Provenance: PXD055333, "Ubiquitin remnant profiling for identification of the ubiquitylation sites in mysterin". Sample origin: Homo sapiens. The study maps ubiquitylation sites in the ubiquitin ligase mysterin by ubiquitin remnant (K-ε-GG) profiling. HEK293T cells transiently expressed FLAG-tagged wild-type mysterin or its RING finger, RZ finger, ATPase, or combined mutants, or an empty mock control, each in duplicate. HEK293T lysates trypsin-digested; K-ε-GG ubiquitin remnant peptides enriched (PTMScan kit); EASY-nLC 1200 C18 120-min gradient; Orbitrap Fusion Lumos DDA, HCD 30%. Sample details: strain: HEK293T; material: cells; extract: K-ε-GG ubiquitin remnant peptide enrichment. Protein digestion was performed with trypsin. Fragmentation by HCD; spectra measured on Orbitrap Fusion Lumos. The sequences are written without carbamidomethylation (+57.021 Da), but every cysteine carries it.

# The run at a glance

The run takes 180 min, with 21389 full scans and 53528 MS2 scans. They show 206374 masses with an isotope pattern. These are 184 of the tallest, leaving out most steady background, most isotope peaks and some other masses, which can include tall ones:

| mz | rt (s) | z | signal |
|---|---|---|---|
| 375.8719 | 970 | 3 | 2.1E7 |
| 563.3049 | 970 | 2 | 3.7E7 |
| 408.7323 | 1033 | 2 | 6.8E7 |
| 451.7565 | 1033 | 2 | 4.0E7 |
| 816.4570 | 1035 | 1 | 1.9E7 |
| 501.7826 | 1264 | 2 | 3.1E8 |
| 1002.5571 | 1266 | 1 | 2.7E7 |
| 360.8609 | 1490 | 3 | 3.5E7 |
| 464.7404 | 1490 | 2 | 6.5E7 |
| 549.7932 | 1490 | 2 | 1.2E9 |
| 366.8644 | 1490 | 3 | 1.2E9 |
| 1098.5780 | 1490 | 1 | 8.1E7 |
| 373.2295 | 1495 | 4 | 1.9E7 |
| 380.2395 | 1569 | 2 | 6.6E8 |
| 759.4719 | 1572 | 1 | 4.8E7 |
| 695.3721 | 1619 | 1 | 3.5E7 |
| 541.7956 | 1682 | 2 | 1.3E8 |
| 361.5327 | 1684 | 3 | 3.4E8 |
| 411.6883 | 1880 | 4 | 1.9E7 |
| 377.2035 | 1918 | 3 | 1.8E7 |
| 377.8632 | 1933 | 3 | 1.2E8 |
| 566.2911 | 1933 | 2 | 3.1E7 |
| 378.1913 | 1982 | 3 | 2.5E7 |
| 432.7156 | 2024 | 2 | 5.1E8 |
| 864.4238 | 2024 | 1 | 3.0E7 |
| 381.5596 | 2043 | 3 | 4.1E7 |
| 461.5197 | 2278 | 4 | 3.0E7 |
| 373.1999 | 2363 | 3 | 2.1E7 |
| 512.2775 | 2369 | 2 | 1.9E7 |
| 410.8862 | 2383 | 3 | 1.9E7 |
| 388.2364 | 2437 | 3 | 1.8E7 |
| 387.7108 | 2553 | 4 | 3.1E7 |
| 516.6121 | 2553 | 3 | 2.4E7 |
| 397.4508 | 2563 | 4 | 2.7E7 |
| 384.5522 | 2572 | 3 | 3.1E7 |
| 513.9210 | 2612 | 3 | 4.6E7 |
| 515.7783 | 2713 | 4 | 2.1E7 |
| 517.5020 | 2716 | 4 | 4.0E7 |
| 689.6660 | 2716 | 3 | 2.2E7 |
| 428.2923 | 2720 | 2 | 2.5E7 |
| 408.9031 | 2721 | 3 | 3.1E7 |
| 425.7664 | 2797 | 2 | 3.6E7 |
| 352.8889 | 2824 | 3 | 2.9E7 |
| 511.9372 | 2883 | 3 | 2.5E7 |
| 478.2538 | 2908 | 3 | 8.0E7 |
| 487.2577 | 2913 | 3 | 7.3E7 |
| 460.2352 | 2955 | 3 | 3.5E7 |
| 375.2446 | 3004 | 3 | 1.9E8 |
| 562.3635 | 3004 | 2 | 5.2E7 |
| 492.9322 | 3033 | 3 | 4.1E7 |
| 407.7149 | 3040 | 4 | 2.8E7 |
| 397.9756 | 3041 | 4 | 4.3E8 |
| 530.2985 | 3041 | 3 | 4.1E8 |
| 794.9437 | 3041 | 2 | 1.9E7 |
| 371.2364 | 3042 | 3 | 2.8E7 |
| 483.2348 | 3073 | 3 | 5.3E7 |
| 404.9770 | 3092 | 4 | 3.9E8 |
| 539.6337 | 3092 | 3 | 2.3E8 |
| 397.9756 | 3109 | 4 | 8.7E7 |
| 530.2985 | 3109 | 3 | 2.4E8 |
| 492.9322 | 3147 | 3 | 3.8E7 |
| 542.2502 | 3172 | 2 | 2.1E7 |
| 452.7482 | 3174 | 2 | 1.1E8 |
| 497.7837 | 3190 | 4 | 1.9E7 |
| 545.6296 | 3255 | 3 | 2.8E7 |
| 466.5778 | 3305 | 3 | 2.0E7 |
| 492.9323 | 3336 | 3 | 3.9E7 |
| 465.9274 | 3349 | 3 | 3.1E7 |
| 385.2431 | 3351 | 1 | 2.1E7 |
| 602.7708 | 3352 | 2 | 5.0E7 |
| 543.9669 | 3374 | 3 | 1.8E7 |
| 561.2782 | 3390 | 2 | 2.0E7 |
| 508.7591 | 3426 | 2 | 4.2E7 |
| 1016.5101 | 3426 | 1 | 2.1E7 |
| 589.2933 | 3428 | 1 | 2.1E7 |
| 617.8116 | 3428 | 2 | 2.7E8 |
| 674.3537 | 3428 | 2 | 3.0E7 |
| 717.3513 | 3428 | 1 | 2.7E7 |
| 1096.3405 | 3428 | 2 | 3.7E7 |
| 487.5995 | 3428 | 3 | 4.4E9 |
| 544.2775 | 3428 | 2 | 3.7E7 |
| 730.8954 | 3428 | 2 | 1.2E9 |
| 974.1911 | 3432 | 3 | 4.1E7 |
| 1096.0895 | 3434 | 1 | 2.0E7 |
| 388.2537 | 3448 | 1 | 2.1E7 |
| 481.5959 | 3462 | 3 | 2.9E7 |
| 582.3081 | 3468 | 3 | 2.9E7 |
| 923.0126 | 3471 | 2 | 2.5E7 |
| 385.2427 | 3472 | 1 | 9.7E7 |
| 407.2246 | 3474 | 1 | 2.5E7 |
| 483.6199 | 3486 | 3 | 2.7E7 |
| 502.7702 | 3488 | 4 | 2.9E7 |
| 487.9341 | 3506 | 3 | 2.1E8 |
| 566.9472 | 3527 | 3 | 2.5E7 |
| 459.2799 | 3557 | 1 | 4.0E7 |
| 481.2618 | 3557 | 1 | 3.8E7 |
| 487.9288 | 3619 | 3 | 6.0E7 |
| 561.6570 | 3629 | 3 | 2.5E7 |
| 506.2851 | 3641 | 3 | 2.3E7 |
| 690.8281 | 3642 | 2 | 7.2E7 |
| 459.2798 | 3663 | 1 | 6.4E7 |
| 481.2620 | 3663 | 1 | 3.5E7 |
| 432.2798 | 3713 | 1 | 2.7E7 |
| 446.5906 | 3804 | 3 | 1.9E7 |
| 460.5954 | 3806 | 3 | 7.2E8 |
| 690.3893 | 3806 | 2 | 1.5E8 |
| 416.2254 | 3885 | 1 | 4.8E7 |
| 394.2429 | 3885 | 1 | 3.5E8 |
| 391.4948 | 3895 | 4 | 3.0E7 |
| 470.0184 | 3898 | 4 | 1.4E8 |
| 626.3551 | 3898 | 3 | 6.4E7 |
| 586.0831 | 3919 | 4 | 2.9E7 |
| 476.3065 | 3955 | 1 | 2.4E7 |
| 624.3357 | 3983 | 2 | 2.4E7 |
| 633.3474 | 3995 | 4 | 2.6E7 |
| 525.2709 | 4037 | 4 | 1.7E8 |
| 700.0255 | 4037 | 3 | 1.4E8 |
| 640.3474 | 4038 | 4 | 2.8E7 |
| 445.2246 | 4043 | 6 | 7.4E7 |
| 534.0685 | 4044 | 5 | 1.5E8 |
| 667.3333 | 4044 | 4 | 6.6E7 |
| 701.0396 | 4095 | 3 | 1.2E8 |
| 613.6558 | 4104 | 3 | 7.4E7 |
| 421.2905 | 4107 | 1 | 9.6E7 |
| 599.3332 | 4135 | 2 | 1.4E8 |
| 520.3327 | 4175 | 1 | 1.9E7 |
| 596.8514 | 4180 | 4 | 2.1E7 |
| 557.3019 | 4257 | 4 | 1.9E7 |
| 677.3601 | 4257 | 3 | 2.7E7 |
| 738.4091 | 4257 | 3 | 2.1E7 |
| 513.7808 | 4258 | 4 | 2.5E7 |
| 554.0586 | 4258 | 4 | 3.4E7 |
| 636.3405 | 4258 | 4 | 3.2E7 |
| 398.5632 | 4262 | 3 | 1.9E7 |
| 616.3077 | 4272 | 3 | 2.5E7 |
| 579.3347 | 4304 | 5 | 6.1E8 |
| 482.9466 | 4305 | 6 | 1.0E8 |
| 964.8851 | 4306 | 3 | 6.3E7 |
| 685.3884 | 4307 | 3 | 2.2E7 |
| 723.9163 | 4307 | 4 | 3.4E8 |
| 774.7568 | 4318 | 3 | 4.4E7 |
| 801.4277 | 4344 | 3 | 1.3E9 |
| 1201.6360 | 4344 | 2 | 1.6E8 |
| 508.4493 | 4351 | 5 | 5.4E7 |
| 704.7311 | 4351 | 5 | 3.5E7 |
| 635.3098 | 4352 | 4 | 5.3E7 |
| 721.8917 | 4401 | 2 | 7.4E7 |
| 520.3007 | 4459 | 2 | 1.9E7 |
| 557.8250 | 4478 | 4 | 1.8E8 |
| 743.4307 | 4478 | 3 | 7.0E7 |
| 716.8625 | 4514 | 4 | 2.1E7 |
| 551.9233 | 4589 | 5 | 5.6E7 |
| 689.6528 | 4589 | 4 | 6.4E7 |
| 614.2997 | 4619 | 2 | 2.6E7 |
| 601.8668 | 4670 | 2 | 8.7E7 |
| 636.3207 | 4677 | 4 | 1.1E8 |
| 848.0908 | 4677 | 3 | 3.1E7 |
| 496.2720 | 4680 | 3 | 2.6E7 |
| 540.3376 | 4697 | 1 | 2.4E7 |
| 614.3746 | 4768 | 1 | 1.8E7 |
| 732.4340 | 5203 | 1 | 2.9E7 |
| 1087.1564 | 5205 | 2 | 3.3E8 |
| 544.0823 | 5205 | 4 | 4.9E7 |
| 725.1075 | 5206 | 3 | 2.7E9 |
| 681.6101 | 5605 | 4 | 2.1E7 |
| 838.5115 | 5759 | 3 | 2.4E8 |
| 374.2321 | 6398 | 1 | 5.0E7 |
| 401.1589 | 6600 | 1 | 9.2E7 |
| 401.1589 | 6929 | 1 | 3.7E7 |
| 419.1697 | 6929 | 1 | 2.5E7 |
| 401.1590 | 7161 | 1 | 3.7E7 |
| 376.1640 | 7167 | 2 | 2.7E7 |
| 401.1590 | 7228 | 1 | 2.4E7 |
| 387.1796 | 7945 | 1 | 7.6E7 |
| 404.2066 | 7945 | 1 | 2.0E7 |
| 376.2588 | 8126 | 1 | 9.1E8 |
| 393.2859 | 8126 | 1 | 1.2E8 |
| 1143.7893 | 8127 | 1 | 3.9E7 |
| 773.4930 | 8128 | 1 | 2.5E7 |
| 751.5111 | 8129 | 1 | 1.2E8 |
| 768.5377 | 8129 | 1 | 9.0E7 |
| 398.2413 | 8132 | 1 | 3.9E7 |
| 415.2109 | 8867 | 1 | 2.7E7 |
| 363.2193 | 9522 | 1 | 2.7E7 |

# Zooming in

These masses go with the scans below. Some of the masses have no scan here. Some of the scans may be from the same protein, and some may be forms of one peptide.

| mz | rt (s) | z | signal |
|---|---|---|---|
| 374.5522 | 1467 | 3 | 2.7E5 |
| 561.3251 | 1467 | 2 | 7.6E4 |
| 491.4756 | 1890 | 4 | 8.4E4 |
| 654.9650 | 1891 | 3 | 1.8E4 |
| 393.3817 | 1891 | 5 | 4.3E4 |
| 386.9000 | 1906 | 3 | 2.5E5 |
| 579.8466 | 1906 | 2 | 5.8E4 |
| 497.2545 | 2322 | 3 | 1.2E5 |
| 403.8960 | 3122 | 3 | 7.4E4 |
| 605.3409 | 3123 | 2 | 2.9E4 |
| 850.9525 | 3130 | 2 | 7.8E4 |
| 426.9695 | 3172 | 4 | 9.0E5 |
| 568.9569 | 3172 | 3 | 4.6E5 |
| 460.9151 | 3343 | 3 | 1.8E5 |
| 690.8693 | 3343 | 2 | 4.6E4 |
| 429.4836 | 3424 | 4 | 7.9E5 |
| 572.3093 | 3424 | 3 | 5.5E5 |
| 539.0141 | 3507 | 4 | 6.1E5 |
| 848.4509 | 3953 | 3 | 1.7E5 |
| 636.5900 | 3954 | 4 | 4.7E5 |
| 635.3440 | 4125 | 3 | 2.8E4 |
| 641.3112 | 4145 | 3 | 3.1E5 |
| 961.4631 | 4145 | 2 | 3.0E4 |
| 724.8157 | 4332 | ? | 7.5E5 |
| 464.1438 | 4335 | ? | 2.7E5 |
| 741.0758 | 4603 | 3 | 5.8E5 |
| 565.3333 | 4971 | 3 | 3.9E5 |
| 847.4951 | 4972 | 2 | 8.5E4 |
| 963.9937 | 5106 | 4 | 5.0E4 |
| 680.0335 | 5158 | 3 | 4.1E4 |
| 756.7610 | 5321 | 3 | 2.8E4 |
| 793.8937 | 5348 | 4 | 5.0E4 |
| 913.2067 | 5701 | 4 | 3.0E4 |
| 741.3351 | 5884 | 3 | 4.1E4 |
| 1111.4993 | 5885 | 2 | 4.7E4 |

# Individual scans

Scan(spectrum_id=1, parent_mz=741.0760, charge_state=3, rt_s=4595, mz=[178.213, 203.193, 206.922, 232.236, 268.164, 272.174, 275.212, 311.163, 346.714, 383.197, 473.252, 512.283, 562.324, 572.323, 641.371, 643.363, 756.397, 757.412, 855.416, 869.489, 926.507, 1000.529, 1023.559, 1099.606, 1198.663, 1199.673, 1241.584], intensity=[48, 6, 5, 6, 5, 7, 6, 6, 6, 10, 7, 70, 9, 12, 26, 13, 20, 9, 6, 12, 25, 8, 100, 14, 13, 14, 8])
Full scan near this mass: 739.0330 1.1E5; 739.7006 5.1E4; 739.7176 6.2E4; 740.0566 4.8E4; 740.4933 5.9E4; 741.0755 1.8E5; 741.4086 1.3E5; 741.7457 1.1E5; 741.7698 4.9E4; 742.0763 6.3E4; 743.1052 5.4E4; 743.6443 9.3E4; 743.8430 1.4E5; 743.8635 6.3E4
Explained peaks: 268.164 is internal PGL, 272.174 is y2, 473.252 is internal K[GG]MV, 512.283 is y10++, 572.323 is internal K[GG]MVV, 641.371 is y6, 756.397 is y7, 869.489 is b7, 926.507 is y9, 1000.529 is b8, 1023.559 is y10, 1099.606 is b9, 1198.663 is b10, 1199.673 is b10 isotope
Proposed peptides:
- VTQQGLK[GG]MVVPGLDGAQIPR [strong]

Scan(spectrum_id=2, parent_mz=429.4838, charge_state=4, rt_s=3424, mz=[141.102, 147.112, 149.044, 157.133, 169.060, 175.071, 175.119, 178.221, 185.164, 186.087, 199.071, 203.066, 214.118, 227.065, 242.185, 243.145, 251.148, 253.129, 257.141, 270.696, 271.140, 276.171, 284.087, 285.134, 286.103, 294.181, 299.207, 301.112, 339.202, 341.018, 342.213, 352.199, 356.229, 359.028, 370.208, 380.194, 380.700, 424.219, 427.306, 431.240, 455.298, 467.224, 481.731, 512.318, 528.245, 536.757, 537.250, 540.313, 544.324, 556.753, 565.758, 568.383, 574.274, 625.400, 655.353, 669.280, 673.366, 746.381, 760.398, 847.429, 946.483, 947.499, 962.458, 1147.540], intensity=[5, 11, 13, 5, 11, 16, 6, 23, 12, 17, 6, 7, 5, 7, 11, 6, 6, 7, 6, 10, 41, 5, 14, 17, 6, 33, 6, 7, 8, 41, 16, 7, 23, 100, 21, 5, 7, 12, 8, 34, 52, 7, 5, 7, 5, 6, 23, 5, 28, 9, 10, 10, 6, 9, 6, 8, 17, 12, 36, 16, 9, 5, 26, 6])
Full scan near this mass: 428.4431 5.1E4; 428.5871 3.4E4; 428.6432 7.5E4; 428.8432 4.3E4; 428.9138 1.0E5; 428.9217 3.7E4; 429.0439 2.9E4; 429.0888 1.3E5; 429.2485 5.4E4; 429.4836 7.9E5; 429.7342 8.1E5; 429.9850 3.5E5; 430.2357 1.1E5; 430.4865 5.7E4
Explained peaks: 147.112 is y1, 175.071 is internal SS, 186.087 is internal GQ, 203.066 is internal DS, 251.148 is internal IH, 257.141 is internal HF-CO, 276.171 is y2-H2O, 285.134 is internal HF, 294.181 is y2, 301.112 is internal GQD, 339.202 is b2-NH3, 342.213 is internal K[GG]V, 356.229 is b2, 380.194 is internal EIH, 380.700 is y6++, 424.219 is y7++, 427.306 is a3, 431.240 is y3, 455.298 is b3, 467.224 is internal SEIH, 481.731 is y8++, 512.318 is internal K[GG]VIG, 536.757 is y9-H2O++, 537.250 is y9-NH3++, 544.324 is y4, 565.758 is y10-NH3++, 568.383 is b4, 574.274 is y10++, 625.400 is b5, 655.353 is y5-H2O, 673.366 is y5, 760.398 is y6, 847.429 is y7, 962.458 is y8, 1147.540 is y10
Proposed peptides:
- LK[GG]VIGQDSSEIHFK [very strong]

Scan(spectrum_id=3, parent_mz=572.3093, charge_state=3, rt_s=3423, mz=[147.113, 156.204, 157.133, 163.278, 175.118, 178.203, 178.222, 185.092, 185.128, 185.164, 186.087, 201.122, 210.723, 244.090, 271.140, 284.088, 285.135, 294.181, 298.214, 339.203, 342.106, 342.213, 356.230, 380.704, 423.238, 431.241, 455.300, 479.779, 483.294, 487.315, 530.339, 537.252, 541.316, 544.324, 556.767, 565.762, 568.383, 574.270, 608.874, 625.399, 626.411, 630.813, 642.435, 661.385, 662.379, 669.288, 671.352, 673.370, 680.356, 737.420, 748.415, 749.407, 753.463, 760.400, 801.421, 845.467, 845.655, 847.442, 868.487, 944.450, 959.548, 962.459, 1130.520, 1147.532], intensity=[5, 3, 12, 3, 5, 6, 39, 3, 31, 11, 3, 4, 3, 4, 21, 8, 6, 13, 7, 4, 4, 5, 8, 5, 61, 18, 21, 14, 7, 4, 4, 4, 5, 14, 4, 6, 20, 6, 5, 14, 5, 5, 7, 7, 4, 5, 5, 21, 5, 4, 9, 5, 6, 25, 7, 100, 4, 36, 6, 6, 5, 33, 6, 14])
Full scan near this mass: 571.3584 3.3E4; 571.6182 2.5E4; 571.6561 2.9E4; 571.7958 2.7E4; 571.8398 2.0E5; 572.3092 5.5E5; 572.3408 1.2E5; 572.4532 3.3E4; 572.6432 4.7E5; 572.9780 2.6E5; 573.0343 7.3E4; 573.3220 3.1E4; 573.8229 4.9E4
Same neutral mass as scan 2, at another charge and at about the same time. Shared peaks include scan 2's y4, y5, y6, y6++, y7, y8, y10 and y10++.
Explained peaks: 147.113 is y1, 186.087 is internal GQ, 285.135 is internal HF, 294.181 is y2, 339.203 is b2-NH3, 342.213 is internal K[GG]V, 356.230 is b2, 380.704 is y6++, 431.241 is y3, 455.300 is b3, 537.252 is y9-NH3++, 544.324 is y4, 565.762 is y10-NH3++, 568.383 is b4, 574.270 is y10++, 625.399 is b5, 630.813 is y11++, 671.352 is y12-H2O++, 673.370 is y5, 680.356 is y12++, 753.463 is b6, 760.400 is y6, 801.421 is y13++, 847.442 is y7, 868.487 is b7, 944.450 is y8-H2O, 962.459 is y8, 1130.520 is y10-NH3, 1147.532 is y10
Proposed peptides:
- LK[GG]VIGQDSSEIHFK [very strong]

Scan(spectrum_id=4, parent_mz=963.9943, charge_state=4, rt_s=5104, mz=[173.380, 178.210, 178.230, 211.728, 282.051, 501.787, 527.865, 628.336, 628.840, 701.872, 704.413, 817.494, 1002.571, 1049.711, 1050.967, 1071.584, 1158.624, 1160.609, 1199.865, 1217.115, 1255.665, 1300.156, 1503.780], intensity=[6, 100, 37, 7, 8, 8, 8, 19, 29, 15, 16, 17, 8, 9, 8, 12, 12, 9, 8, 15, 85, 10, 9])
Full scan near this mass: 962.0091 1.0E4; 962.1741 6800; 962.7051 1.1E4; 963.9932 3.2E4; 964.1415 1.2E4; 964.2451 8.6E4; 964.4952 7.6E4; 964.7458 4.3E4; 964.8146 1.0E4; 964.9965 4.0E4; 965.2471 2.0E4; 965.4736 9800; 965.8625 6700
Explained peaks: 501.787 is b9++, 628.336 is y11++, 628.840 is b12-H2O++, 701.872 is y12++, 704.413 is b6, 817.494 is b7, 1002.571 is b9, 1071.584 is y9, 1158.624 is y10, 1217.115 is b22-H2O++, 1255.665 is y11, 1503.780 is y13
Proposed peptides:
- RVYATILNAGTNTDGFK[GG]EQGVTFPSGDIQEQLIR [weak]

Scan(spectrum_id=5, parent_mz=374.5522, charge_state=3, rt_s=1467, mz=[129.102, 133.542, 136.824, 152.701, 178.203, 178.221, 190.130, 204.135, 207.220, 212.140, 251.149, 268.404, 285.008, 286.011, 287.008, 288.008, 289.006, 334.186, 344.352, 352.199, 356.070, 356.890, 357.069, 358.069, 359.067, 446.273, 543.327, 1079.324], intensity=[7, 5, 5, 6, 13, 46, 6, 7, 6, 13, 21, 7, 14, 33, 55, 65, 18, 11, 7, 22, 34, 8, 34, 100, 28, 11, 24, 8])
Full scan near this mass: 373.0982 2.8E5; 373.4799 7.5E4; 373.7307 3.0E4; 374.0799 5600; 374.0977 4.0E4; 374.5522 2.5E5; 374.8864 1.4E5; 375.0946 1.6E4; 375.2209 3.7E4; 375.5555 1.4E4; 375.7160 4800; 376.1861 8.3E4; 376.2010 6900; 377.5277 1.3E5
Explained peaks: 129.102 is y1-H2O, 204.135 is y2, 251.149 is b2, 334.186 is b3-H2O, 352.199 is b3, 446.273 is y3, 543.327 is y4
Proposed peptides:
- LHTVQPK[GG]GK [very strong]

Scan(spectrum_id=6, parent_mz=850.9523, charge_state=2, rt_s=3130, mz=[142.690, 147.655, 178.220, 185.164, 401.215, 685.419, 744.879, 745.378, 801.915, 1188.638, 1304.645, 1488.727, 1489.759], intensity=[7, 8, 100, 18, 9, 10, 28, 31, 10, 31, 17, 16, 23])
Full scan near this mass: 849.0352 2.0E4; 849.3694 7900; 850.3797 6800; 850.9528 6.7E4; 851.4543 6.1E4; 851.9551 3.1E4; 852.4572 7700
Explained peaks: 185.164 is a2, 744.879 is y12++, 745.378 is y12++ isotope, 1188.638 is y9, 1488.727 is y12
Proposed peptides:
- VIGQDSSEIHFK[GG]VK [weak]
- VIGQDSSEIHFKVK[GG] [very weak]
Same sequence; the site is what is uncertain.

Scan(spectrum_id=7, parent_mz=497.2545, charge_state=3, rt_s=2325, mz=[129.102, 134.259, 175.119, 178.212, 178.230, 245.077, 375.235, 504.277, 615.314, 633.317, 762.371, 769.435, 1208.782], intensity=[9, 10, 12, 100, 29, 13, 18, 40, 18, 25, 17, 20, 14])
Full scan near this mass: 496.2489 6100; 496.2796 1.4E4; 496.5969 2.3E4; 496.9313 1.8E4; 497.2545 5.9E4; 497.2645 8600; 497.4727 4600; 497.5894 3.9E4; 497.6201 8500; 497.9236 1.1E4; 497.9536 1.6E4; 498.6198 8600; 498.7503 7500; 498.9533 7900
Explained peaks: 175.119 is y1, 375.235 is y3, 504.277 is y4, 615.314 is y5-H2O, 633.317 is y5, 762.371 is y6
Proposed peptides:
- KK[GG]ELDEEESIR [strong]
- K[GG]KELDEEESIR [very weak]
Same sequence; the site is what is uncertain.

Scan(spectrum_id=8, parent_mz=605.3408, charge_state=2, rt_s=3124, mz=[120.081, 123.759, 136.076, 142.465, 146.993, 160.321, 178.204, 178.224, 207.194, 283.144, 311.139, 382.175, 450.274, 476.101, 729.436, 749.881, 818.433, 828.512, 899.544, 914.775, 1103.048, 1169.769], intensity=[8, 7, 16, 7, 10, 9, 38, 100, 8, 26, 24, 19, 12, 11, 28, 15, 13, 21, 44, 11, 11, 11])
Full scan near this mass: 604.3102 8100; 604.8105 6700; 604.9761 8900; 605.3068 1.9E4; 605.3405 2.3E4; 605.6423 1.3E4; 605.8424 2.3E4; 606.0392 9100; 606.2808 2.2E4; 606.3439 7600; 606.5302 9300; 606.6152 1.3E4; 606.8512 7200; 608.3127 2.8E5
Explained peaks: 120.081 is imm(F), 136.076 is imm(Y), 283.144 is a2, 311.139 is b2, 382.175 is b3, 450.274 is y7++, 729.436 is y5, 828.512 is y6, 899.544 is y7
Proposed peptides:
- FYAVQK[GG]LAR [strong]

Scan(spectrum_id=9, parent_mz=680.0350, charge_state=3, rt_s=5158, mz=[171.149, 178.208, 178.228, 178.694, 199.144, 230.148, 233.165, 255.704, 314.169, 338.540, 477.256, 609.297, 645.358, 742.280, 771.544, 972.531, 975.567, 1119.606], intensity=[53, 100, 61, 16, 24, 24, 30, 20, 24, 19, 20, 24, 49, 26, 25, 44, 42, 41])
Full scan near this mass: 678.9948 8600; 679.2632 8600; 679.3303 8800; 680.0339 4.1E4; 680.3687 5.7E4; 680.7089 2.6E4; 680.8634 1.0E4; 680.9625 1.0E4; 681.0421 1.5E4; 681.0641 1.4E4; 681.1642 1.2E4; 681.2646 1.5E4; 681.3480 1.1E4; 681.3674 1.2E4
Explained peaks: 171.149 is a2, 199.144 is b2, 314.169 is b3, 645.358 is y6, 972.531 is y9, 1119.606 is y10
Proposed peptides:
- VVDIYSK[GG]FDVINLAAEK [strong]

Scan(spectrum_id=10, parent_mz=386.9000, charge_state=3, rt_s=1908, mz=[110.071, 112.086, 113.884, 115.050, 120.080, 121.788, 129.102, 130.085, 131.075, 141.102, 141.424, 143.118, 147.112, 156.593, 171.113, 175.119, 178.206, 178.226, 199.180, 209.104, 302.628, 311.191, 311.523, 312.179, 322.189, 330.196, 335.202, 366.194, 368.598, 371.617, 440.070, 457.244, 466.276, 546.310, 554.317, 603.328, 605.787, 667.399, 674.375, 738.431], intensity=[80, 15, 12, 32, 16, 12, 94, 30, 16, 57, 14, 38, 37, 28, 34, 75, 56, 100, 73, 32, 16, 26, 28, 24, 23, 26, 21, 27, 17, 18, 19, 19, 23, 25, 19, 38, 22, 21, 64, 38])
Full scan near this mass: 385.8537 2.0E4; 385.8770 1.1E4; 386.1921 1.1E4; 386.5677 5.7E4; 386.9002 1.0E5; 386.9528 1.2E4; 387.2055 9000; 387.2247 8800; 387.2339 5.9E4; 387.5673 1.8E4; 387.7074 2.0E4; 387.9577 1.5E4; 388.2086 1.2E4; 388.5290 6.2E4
Explained peaks: 110.071 is imm(H), 112.086 is imm(R-NH3), 143.118 is a2, 156.593 is y2++, 171.113 is b2, 175.119 is y1, 312.179 is y2, 322.189 is internal AHL, 330.196 is y7+++, 554.317 is y3, 667.399 is y4, 738.431 is y5
Proposed peptides:
- VAHLALK[GG]HR [very strong]

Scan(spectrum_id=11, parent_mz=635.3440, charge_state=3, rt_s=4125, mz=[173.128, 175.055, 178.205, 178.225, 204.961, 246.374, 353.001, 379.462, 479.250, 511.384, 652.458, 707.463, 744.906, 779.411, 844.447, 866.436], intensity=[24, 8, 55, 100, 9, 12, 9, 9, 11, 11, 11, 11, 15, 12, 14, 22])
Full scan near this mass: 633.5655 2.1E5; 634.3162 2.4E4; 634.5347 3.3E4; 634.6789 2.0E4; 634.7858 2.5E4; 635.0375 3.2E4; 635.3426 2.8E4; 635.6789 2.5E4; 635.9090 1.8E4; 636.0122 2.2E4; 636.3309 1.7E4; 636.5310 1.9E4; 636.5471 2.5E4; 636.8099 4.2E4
Explained peaks: 173.128 is a2, 744.906 is y13++, 779.411 is y7, 866.436 is y8
Proposed peptides:
- SIQSGPLK[GG]ISSVSEVMK [weak]

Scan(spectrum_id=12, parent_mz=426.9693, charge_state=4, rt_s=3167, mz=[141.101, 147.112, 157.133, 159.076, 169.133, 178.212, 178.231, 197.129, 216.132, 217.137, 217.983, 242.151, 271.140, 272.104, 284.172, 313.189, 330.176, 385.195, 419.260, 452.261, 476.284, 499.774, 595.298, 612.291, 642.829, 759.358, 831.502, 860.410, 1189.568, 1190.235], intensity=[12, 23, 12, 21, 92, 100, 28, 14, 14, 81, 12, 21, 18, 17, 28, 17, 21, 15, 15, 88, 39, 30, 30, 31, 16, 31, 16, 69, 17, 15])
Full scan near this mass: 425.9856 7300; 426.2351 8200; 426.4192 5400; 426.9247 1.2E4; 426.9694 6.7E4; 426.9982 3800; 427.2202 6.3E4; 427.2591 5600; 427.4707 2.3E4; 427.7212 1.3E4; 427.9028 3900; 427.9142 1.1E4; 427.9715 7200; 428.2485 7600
Explained peaks: 147.112 is y1, 159.076 is internal SA, 217.137 is a2, 284.172 is y2, 330.176 is internal SK[GG], 385.195 is b4-H2O, 452.261 is y4, 595.298 is y9++, 612.291 is y5, 642.829 is y10-H2O++, 759.358 is y6, 860.410 is y7, 1189.568 is y9
Proposed peptides:
- LMSAISK[GG]TFCPAHK [very strong]

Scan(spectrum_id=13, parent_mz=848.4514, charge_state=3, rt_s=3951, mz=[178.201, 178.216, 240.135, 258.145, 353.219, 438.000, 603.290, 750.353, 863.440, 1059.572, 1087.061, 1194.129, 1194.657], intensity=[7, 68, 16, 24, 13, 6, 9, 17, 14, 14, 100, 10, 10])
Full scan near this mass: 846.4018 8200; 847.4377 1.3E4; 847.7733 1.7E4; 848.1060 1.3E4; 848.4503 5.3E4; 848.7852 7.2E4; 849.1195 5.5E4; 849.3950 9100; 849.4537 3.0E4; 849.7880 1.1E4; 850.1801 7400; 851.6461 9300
Explained peaks: 240.135 is b3-H2O, 258.145 is b3, 353.219 is b4-H2O, 603.290 is y6, 750.353 is y7, 863.440 is y8, 1059.572 is y10, 1087.061 is y19++, 1194.129 is y21++
Proposed peptides:
- GVTIPYRPK[GG]PSSSPVIFAGGQDR [strong]

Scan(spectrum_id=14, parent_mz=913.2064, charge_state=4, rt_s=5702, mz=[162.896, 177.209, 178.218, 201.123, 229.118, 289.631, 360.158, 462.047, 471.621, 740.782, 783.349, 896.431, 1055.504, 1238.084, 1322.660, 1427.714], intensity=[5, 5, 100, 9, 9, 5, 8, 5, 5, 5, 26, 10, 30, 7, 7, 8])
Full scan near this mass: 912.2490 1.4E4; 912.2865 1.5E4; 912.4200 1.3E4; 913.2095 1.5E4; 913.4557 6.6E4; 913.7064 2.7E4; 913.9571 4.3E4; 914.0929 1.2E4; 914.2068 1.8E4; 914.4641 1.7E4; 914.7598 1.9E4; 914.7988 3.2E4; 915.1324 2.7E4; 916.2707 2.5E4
Explained peaks: 201.123 is a2, 229.118 is b2, 289.631 is y5-NH3++, 360.158 is b3, 783.349 is y7, 896.431 is y8, 1055.504 is y18++, 1427.714 is b13
Proposed peptides:
- DIMLATGK[GG]LSPDAIPGK[GG]WTSQDSLLGMEFSGR [very weak]

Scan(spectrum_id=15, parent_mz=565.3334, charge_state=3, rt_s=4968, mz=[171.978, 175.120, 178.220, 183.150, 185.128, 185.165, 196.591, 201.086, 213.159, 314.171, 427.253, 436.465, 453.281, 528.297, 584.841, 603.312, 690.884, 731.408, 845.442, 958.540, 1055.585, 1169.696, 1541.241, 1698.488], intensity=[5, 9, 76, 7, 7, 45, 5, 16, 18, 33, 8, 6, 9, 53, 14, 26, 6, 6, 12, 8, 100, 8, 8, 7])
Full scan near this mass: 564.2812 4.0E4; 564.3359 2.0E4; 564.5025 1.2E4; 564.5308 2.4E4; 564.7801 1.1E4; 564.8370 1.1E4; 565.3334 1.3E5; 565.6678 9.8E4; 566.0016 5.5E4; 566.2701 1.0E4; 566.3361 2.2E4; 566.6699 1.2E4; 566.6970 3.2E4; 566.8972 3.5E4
Explained peaks: 175.120 is y1, 185.128 is internal AL, 185.165 is a2, 201.086 is internal EA, 213.159 is b2, 314.171 is internal LEA, 427.253 is internal LEAL, 453.281 is internal PLK[GG], 528.297 is y8++, 584.841 is y9++, 603.312 is y5, 845.442 is y6, 958.540 is y7, 1055.585 is y8
Proposed peptides:
- VLEALLPLK[GG]GLEER [very strong]

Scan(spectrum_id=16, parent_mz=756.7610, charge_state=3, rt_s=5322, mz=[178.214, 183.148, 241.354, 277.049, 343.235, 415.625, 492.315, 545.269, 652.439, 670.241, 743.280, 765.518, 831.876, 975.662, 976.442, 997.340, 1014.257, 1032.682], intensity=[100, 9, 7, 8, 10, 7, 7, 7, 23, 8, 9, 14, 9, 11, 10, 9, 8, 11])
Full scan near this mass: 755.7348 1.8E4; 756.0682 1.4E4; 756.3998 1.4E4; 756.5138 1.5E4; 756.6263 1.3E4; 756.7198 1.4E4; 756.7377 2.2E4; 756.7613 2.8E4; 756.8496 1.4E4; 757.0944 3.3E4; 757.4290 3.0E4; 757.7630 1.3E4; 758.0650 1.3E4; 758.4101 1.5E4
Explained peaks: 343.235 is y3, 545.269 is b8++, 652.439 is y6, 765.518 is y7, 975.662 is y9, 976.442 is b7, 1032.682 is y10
Proposed peptides:
- TK[GG]VM[Oxidation]QEEIFGPILPIVPVK [strong]

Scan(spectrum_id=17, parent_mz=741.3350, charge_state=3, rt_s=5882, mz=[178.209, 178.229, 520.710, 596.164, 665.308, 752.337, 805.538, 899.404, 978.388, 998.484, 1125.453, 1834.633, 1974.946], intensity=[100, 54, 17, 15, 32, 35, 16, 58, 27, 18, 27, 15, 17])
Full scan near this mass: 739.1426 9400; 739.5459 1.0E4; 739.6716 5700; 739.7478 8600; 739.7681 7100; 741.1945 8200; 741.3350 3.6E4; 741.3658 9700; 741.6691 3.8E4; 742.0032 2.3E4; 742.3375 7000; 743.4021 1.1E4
Explained peaks: 665.308 is y6, 752.337 is y7, 899.404 is y8, 978.388 is b8, 998.484 is y9, 1125.453 is b9
Proposed peptides:
- EACPELDYFVVFSSVSCGR [strong]

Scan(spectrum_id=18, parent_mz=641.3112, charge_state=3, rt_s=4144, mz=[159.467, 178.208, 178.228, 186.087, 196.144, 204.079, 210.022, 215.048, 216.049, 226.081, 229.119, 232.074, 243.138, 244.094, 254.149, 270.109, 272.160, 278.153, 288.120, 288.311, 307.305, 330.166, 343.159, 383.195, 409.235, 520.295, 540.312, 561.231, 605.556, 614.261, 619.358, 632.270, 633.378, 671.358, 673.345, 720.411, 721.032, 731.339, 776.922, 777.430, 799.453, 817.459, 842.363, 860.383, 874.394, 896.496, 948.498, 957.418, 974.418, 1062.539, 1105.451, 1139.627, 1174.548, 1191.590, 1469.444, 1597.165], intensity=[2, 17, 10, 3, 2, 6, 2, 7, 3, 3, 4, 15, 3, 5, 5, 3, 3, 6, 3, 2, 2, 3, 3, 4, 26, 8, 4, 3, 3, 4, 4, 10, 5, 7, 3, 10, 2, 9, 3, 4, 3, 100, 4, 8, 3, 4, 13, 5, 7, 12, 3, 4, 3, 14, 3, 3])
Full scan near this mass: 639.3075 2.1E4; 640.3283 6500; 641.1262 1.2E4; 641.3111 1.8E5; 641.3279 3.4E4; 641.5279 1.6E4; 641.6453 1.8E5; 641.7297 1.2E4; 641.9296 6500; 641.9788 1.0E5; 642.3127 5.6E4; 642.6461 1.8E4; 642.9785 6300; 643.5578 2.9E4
Explained peaks: 204.079 is a2, 226.081 is internal EN-H2O, 229.119 is internal LD, 232.074 is b2, 244.094 is internal EN, 254.149 is internal TAV-H2O, 270.109 is internal DTA-H2O, 272.160 is internal TAV, 278.153 is y2, 288.120 is internal DTA, 330.166 is internal LDT, 343.159 is internal VEN, 409.235 is y6++, 520.295 is y3, 540.312 is internal PSLK[GG], 561.231 is b5, 614.261 is b6-H2O, 632.270 is b6, 633.378 is y4, 671.358 is internal PSLK[GG]M, 720.411 is y5, 731.339 is b7, 799.453 is y6-H2O, 817.459 is y6, 842.363 is b8-H2O, 860.383 is b8, 948.498 is y7, 974.418 is b9, 1062.539 is y8, 1105.451 is b10, 1174.548 is y9-NH3, 1191.590 is y9
Proposed peptides:
- ACLDTAVENMPSLK[GG]MK [very strong]

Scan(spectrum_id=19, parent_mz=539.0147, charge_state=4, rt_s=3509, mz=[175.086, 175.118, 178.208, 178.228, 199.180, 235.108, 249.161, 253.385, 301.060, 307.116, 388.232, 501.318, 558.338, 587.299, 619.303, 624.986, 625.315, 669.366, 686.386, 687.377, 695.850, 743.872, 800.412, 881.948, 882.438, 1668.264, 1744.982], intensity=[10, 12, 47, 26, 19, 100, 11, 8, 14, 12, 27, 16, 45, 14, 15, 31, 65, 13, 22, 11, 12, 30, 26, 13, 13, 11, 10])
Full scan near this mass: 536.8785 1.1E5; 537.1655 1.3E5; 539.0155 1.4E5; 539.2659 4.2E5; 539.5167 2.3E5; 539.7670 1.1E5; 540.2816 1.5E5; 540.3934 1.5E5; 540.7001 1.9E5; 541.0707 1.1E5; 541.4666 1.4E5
Explained peaks: 175.118 is y1, 235.108 is a2, 388.232 is y3, 501.318 is y4, 558.338 is y5, 669.366 is y6-NH3, 686.386 is y6, 743.872 is y12++, 800.412 is y13++, 881.948 is y14++
Proposed peptides:
- DFQYIDRDGK[GG]DQGINVR [very strong]

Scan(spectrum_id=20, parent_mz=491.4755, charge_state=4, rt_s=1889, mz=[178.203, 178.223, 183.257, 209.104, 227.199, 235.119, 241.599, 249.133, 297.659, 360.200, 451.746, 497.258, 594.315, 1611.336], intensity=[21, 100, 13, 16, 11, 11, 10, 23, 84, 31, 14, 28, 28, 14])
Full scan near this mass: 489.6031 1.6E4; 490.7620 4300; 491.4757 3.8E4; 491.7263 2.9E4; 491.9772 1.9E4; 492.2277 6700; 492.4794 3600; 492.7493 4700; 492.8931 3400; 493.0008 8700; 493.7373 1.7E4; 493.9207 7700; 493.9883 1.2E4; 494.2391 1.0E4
Explained peaks: 209.104 is b2, 235.119 is internal PH, 249.133 is y4++, 297.659 is y5++, 360.200 is y3, 497.258 is y4, 594.315 is y5
Proposed peptides:
- AHHK[GG]YSETDADPHNAR [strong]

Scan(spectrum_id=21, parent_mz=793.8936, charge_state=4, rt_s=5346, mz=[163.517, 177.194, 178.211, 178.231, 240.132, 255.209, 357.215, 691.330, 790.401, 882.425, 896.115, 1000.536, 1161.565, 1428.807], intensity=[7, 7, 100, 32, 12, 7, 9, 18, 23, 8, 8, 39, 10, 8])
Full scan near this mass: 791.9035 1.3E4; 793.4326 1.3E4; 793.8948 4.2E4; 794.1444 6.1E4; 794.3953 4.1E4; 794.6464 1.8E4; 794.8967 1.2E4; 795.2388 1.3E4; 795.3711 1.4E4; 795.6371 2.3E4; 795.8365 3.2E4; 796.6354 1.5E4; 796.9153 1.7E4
Explained peaks: 240.132 is b3-H2O, 357.215 is b4, 691.330 is y5, 790.401 is y6, 1000.536 is y8
Proposed peptides:
- GSIVLK[GG]YEPDSANPDALQCPIVLCGWR [weak]

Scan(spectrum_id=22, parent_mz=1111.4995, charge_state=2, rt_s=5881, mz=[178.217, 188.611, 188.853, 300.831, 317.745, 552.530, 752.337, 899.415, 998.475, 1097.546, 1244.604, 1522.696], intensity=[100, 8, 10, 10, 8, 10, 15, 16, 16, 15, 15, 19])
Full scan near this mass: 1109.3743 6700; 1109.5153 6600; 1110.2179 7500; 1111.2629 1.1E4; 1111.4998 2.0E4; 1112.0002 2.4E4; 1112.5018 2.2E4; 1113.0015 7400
The same neutral mass as scan 17, at another charge and at about the same time. The peaks in common include scan 17's y7, y8 and y9.
Explained peaks: 752.337 is y7, 899.415 is y8, 998.475 is y9, 1097.546 is y10, 1244.604 is y11, 1522.696 is y13
Proposed peptides:
- EACPELDYFVVFSSVSCGR [strong]

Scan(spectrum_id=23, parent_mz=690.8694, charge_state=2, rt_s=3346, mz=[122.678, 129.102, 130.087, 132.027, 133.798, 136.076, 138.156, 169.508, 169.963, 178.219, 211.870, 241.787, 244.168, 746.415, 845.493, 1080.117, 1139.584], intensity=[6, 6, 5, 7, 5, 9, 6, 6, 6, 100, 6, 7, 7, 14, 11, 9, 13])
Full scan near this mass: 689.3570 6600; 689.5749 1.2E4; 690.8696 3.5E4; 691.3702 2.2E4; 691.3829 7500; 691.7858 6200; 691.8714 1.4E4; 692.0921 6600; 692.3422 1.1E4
Explained peaks: 136.076 is imm(Y), 746.415 is y5, 845.493 is y6, 1139.584 is y8
Proposed peptides:
- QLYMVSK[GG]ELR [strong]

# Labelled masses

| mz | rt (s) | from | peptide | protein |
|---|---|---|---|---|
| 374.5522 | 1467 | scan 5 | LHTVQPK[GG]GK | PSMD4 (or a close relative) |
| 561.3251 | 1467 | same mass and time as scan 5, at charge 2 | LHTVQPK[GG]GK | PSMD4 (or a close relative) |
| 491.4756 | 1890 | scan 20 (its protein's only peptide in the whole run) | AHHK[GG]YSETDADPHNAR | SCD5 (rests on one peptide) |
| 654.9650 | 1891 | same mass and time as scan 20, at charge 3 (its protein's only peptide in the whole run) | AHHK[GG]YSETDADPHNAR | SCD5 (rests on one peptide) |
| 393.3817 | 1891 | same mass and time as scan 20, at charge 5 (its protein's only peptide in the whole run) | AHHK[GG]YSETDADPHNAR | SCD5 (rests on one peptide) |
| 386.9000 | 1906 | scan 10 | VAHLALK[GG]HR | PSMD4 (or a close relative) |
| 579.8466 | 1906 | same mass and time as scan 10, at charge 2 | VAHLALK[GG]HR | PSMD4 (or a close relative) |
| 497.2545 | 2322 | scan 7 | KK[GG]ELDEEESIR (site uncertain) | KIFBP |
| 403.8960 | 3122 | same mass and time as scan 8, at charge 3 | FYAVQK[GG]LAR | IMMT |
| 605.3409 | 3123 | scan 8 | FYAVQK[GG]LAR | IMMT |
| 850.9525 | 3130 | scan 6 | VIGQDSSEIHFK[GG]VK (uncertain) | SUMO1 (or a close relative), if the peptide is right |
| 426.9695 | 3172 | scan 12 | LMSAISK[GG]TFCPAHK | FASN |
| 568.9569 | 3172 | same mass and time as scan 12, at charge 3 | LMSAISK[GG]TFCPAHK | FASN |
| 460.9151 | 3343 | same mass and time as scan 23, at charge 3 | QLYMVSK[GG]ELR | NSUN2 |
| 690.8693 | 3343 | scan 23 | QLYMVSK[GG]ELR | NSUN2 |
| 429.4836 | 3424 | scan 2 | LK[GG]VIGQDSSEIHFK | SUMO1 |
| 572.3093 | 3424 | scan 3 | LK[GG]VIGQDSSEIHFK | SUMO1 |
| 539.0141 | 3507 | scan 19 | DFQYIDRDGK[GG]DQGINVR | EPN2 |
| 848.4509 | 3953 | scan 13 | GVTIPYRPK[GG]PSSSPVIFAGGQDR | PCBP2 |
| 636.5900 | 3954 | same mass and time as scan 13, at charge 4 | GVTIPYRPK[GG]PSSSPVIFAGGQDR | PCBP2 |
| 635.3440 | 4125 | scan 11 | SIQSGPLK[GG]ISSVSEVMK (uncertain) | IMMT, if the peptide is right |
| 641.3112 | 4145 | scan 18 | ACLDTAVENMPSLK[GG]MK | FASN |
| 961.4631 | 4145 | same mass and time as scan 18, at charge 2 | ACLDTAVENMPSLK[GG]MK | FASN |
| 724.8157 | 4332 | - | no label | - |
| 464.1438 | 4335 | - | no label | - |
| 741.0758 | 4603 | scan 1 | VTQQGLK[GG]MVVPGLDGAQIPR | FASN |
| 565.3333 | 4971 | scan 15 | VLEALLPLK[GG]GLEER | FASN |
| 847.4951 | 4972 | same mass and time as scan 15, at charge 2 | VLEALLPLK[GG]GLEER | FASN |
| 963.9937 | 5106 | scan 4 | RVYATILNAGTNTDGFK[GG]EQGVTFPSGDIQEQLIR (uncertain) | FASN, if the peptide is right |
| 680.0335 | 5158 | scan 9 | VVDIYSK[GG]FDVINLAAEK | PRKAG1 (or a close relative) |
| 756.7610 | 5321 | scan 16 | TK[GG]VM[Oxidation]QEEIFGPILPIVPVK | ALDH3A2 |
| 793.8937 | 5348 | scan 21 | GSIVLK[GG]YEPDSANPDALQCPIVLCGWR (uncertain) | NSUN2, if the peptide is right |
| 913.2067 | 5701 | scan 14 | DIMLATGK[GG]LSPDAIPGK[GG]WTSQDSLLGMEFSGR (only a guess) | FASN, if the peptide is right |
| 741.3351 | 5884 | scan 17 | EACPELDYFVVFSSVSCGR | FASN |
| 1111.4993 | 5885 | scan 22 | EACPELDYFVVFSSVSCGR | FASN |

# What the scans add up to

- Scans 1, 12, 15, 17, 18 and 22: 5 peptides of Fatty acid synthase (FASN, P49327). These scans cover residues 1152-1171, 1226-1241, 1872-1885, 2008-2026 and 2383-2396 of its 2511 residues. Scans 4 and 14 may belong here too.
- Scans 5 and 10: 2 peptides of 26S proteasome non-ATPase regulatory subunit 4 (PSMD4, P55036). These scans cover residues 75-83 and 92-100 of its 377 residues. Each could also come from a close relative.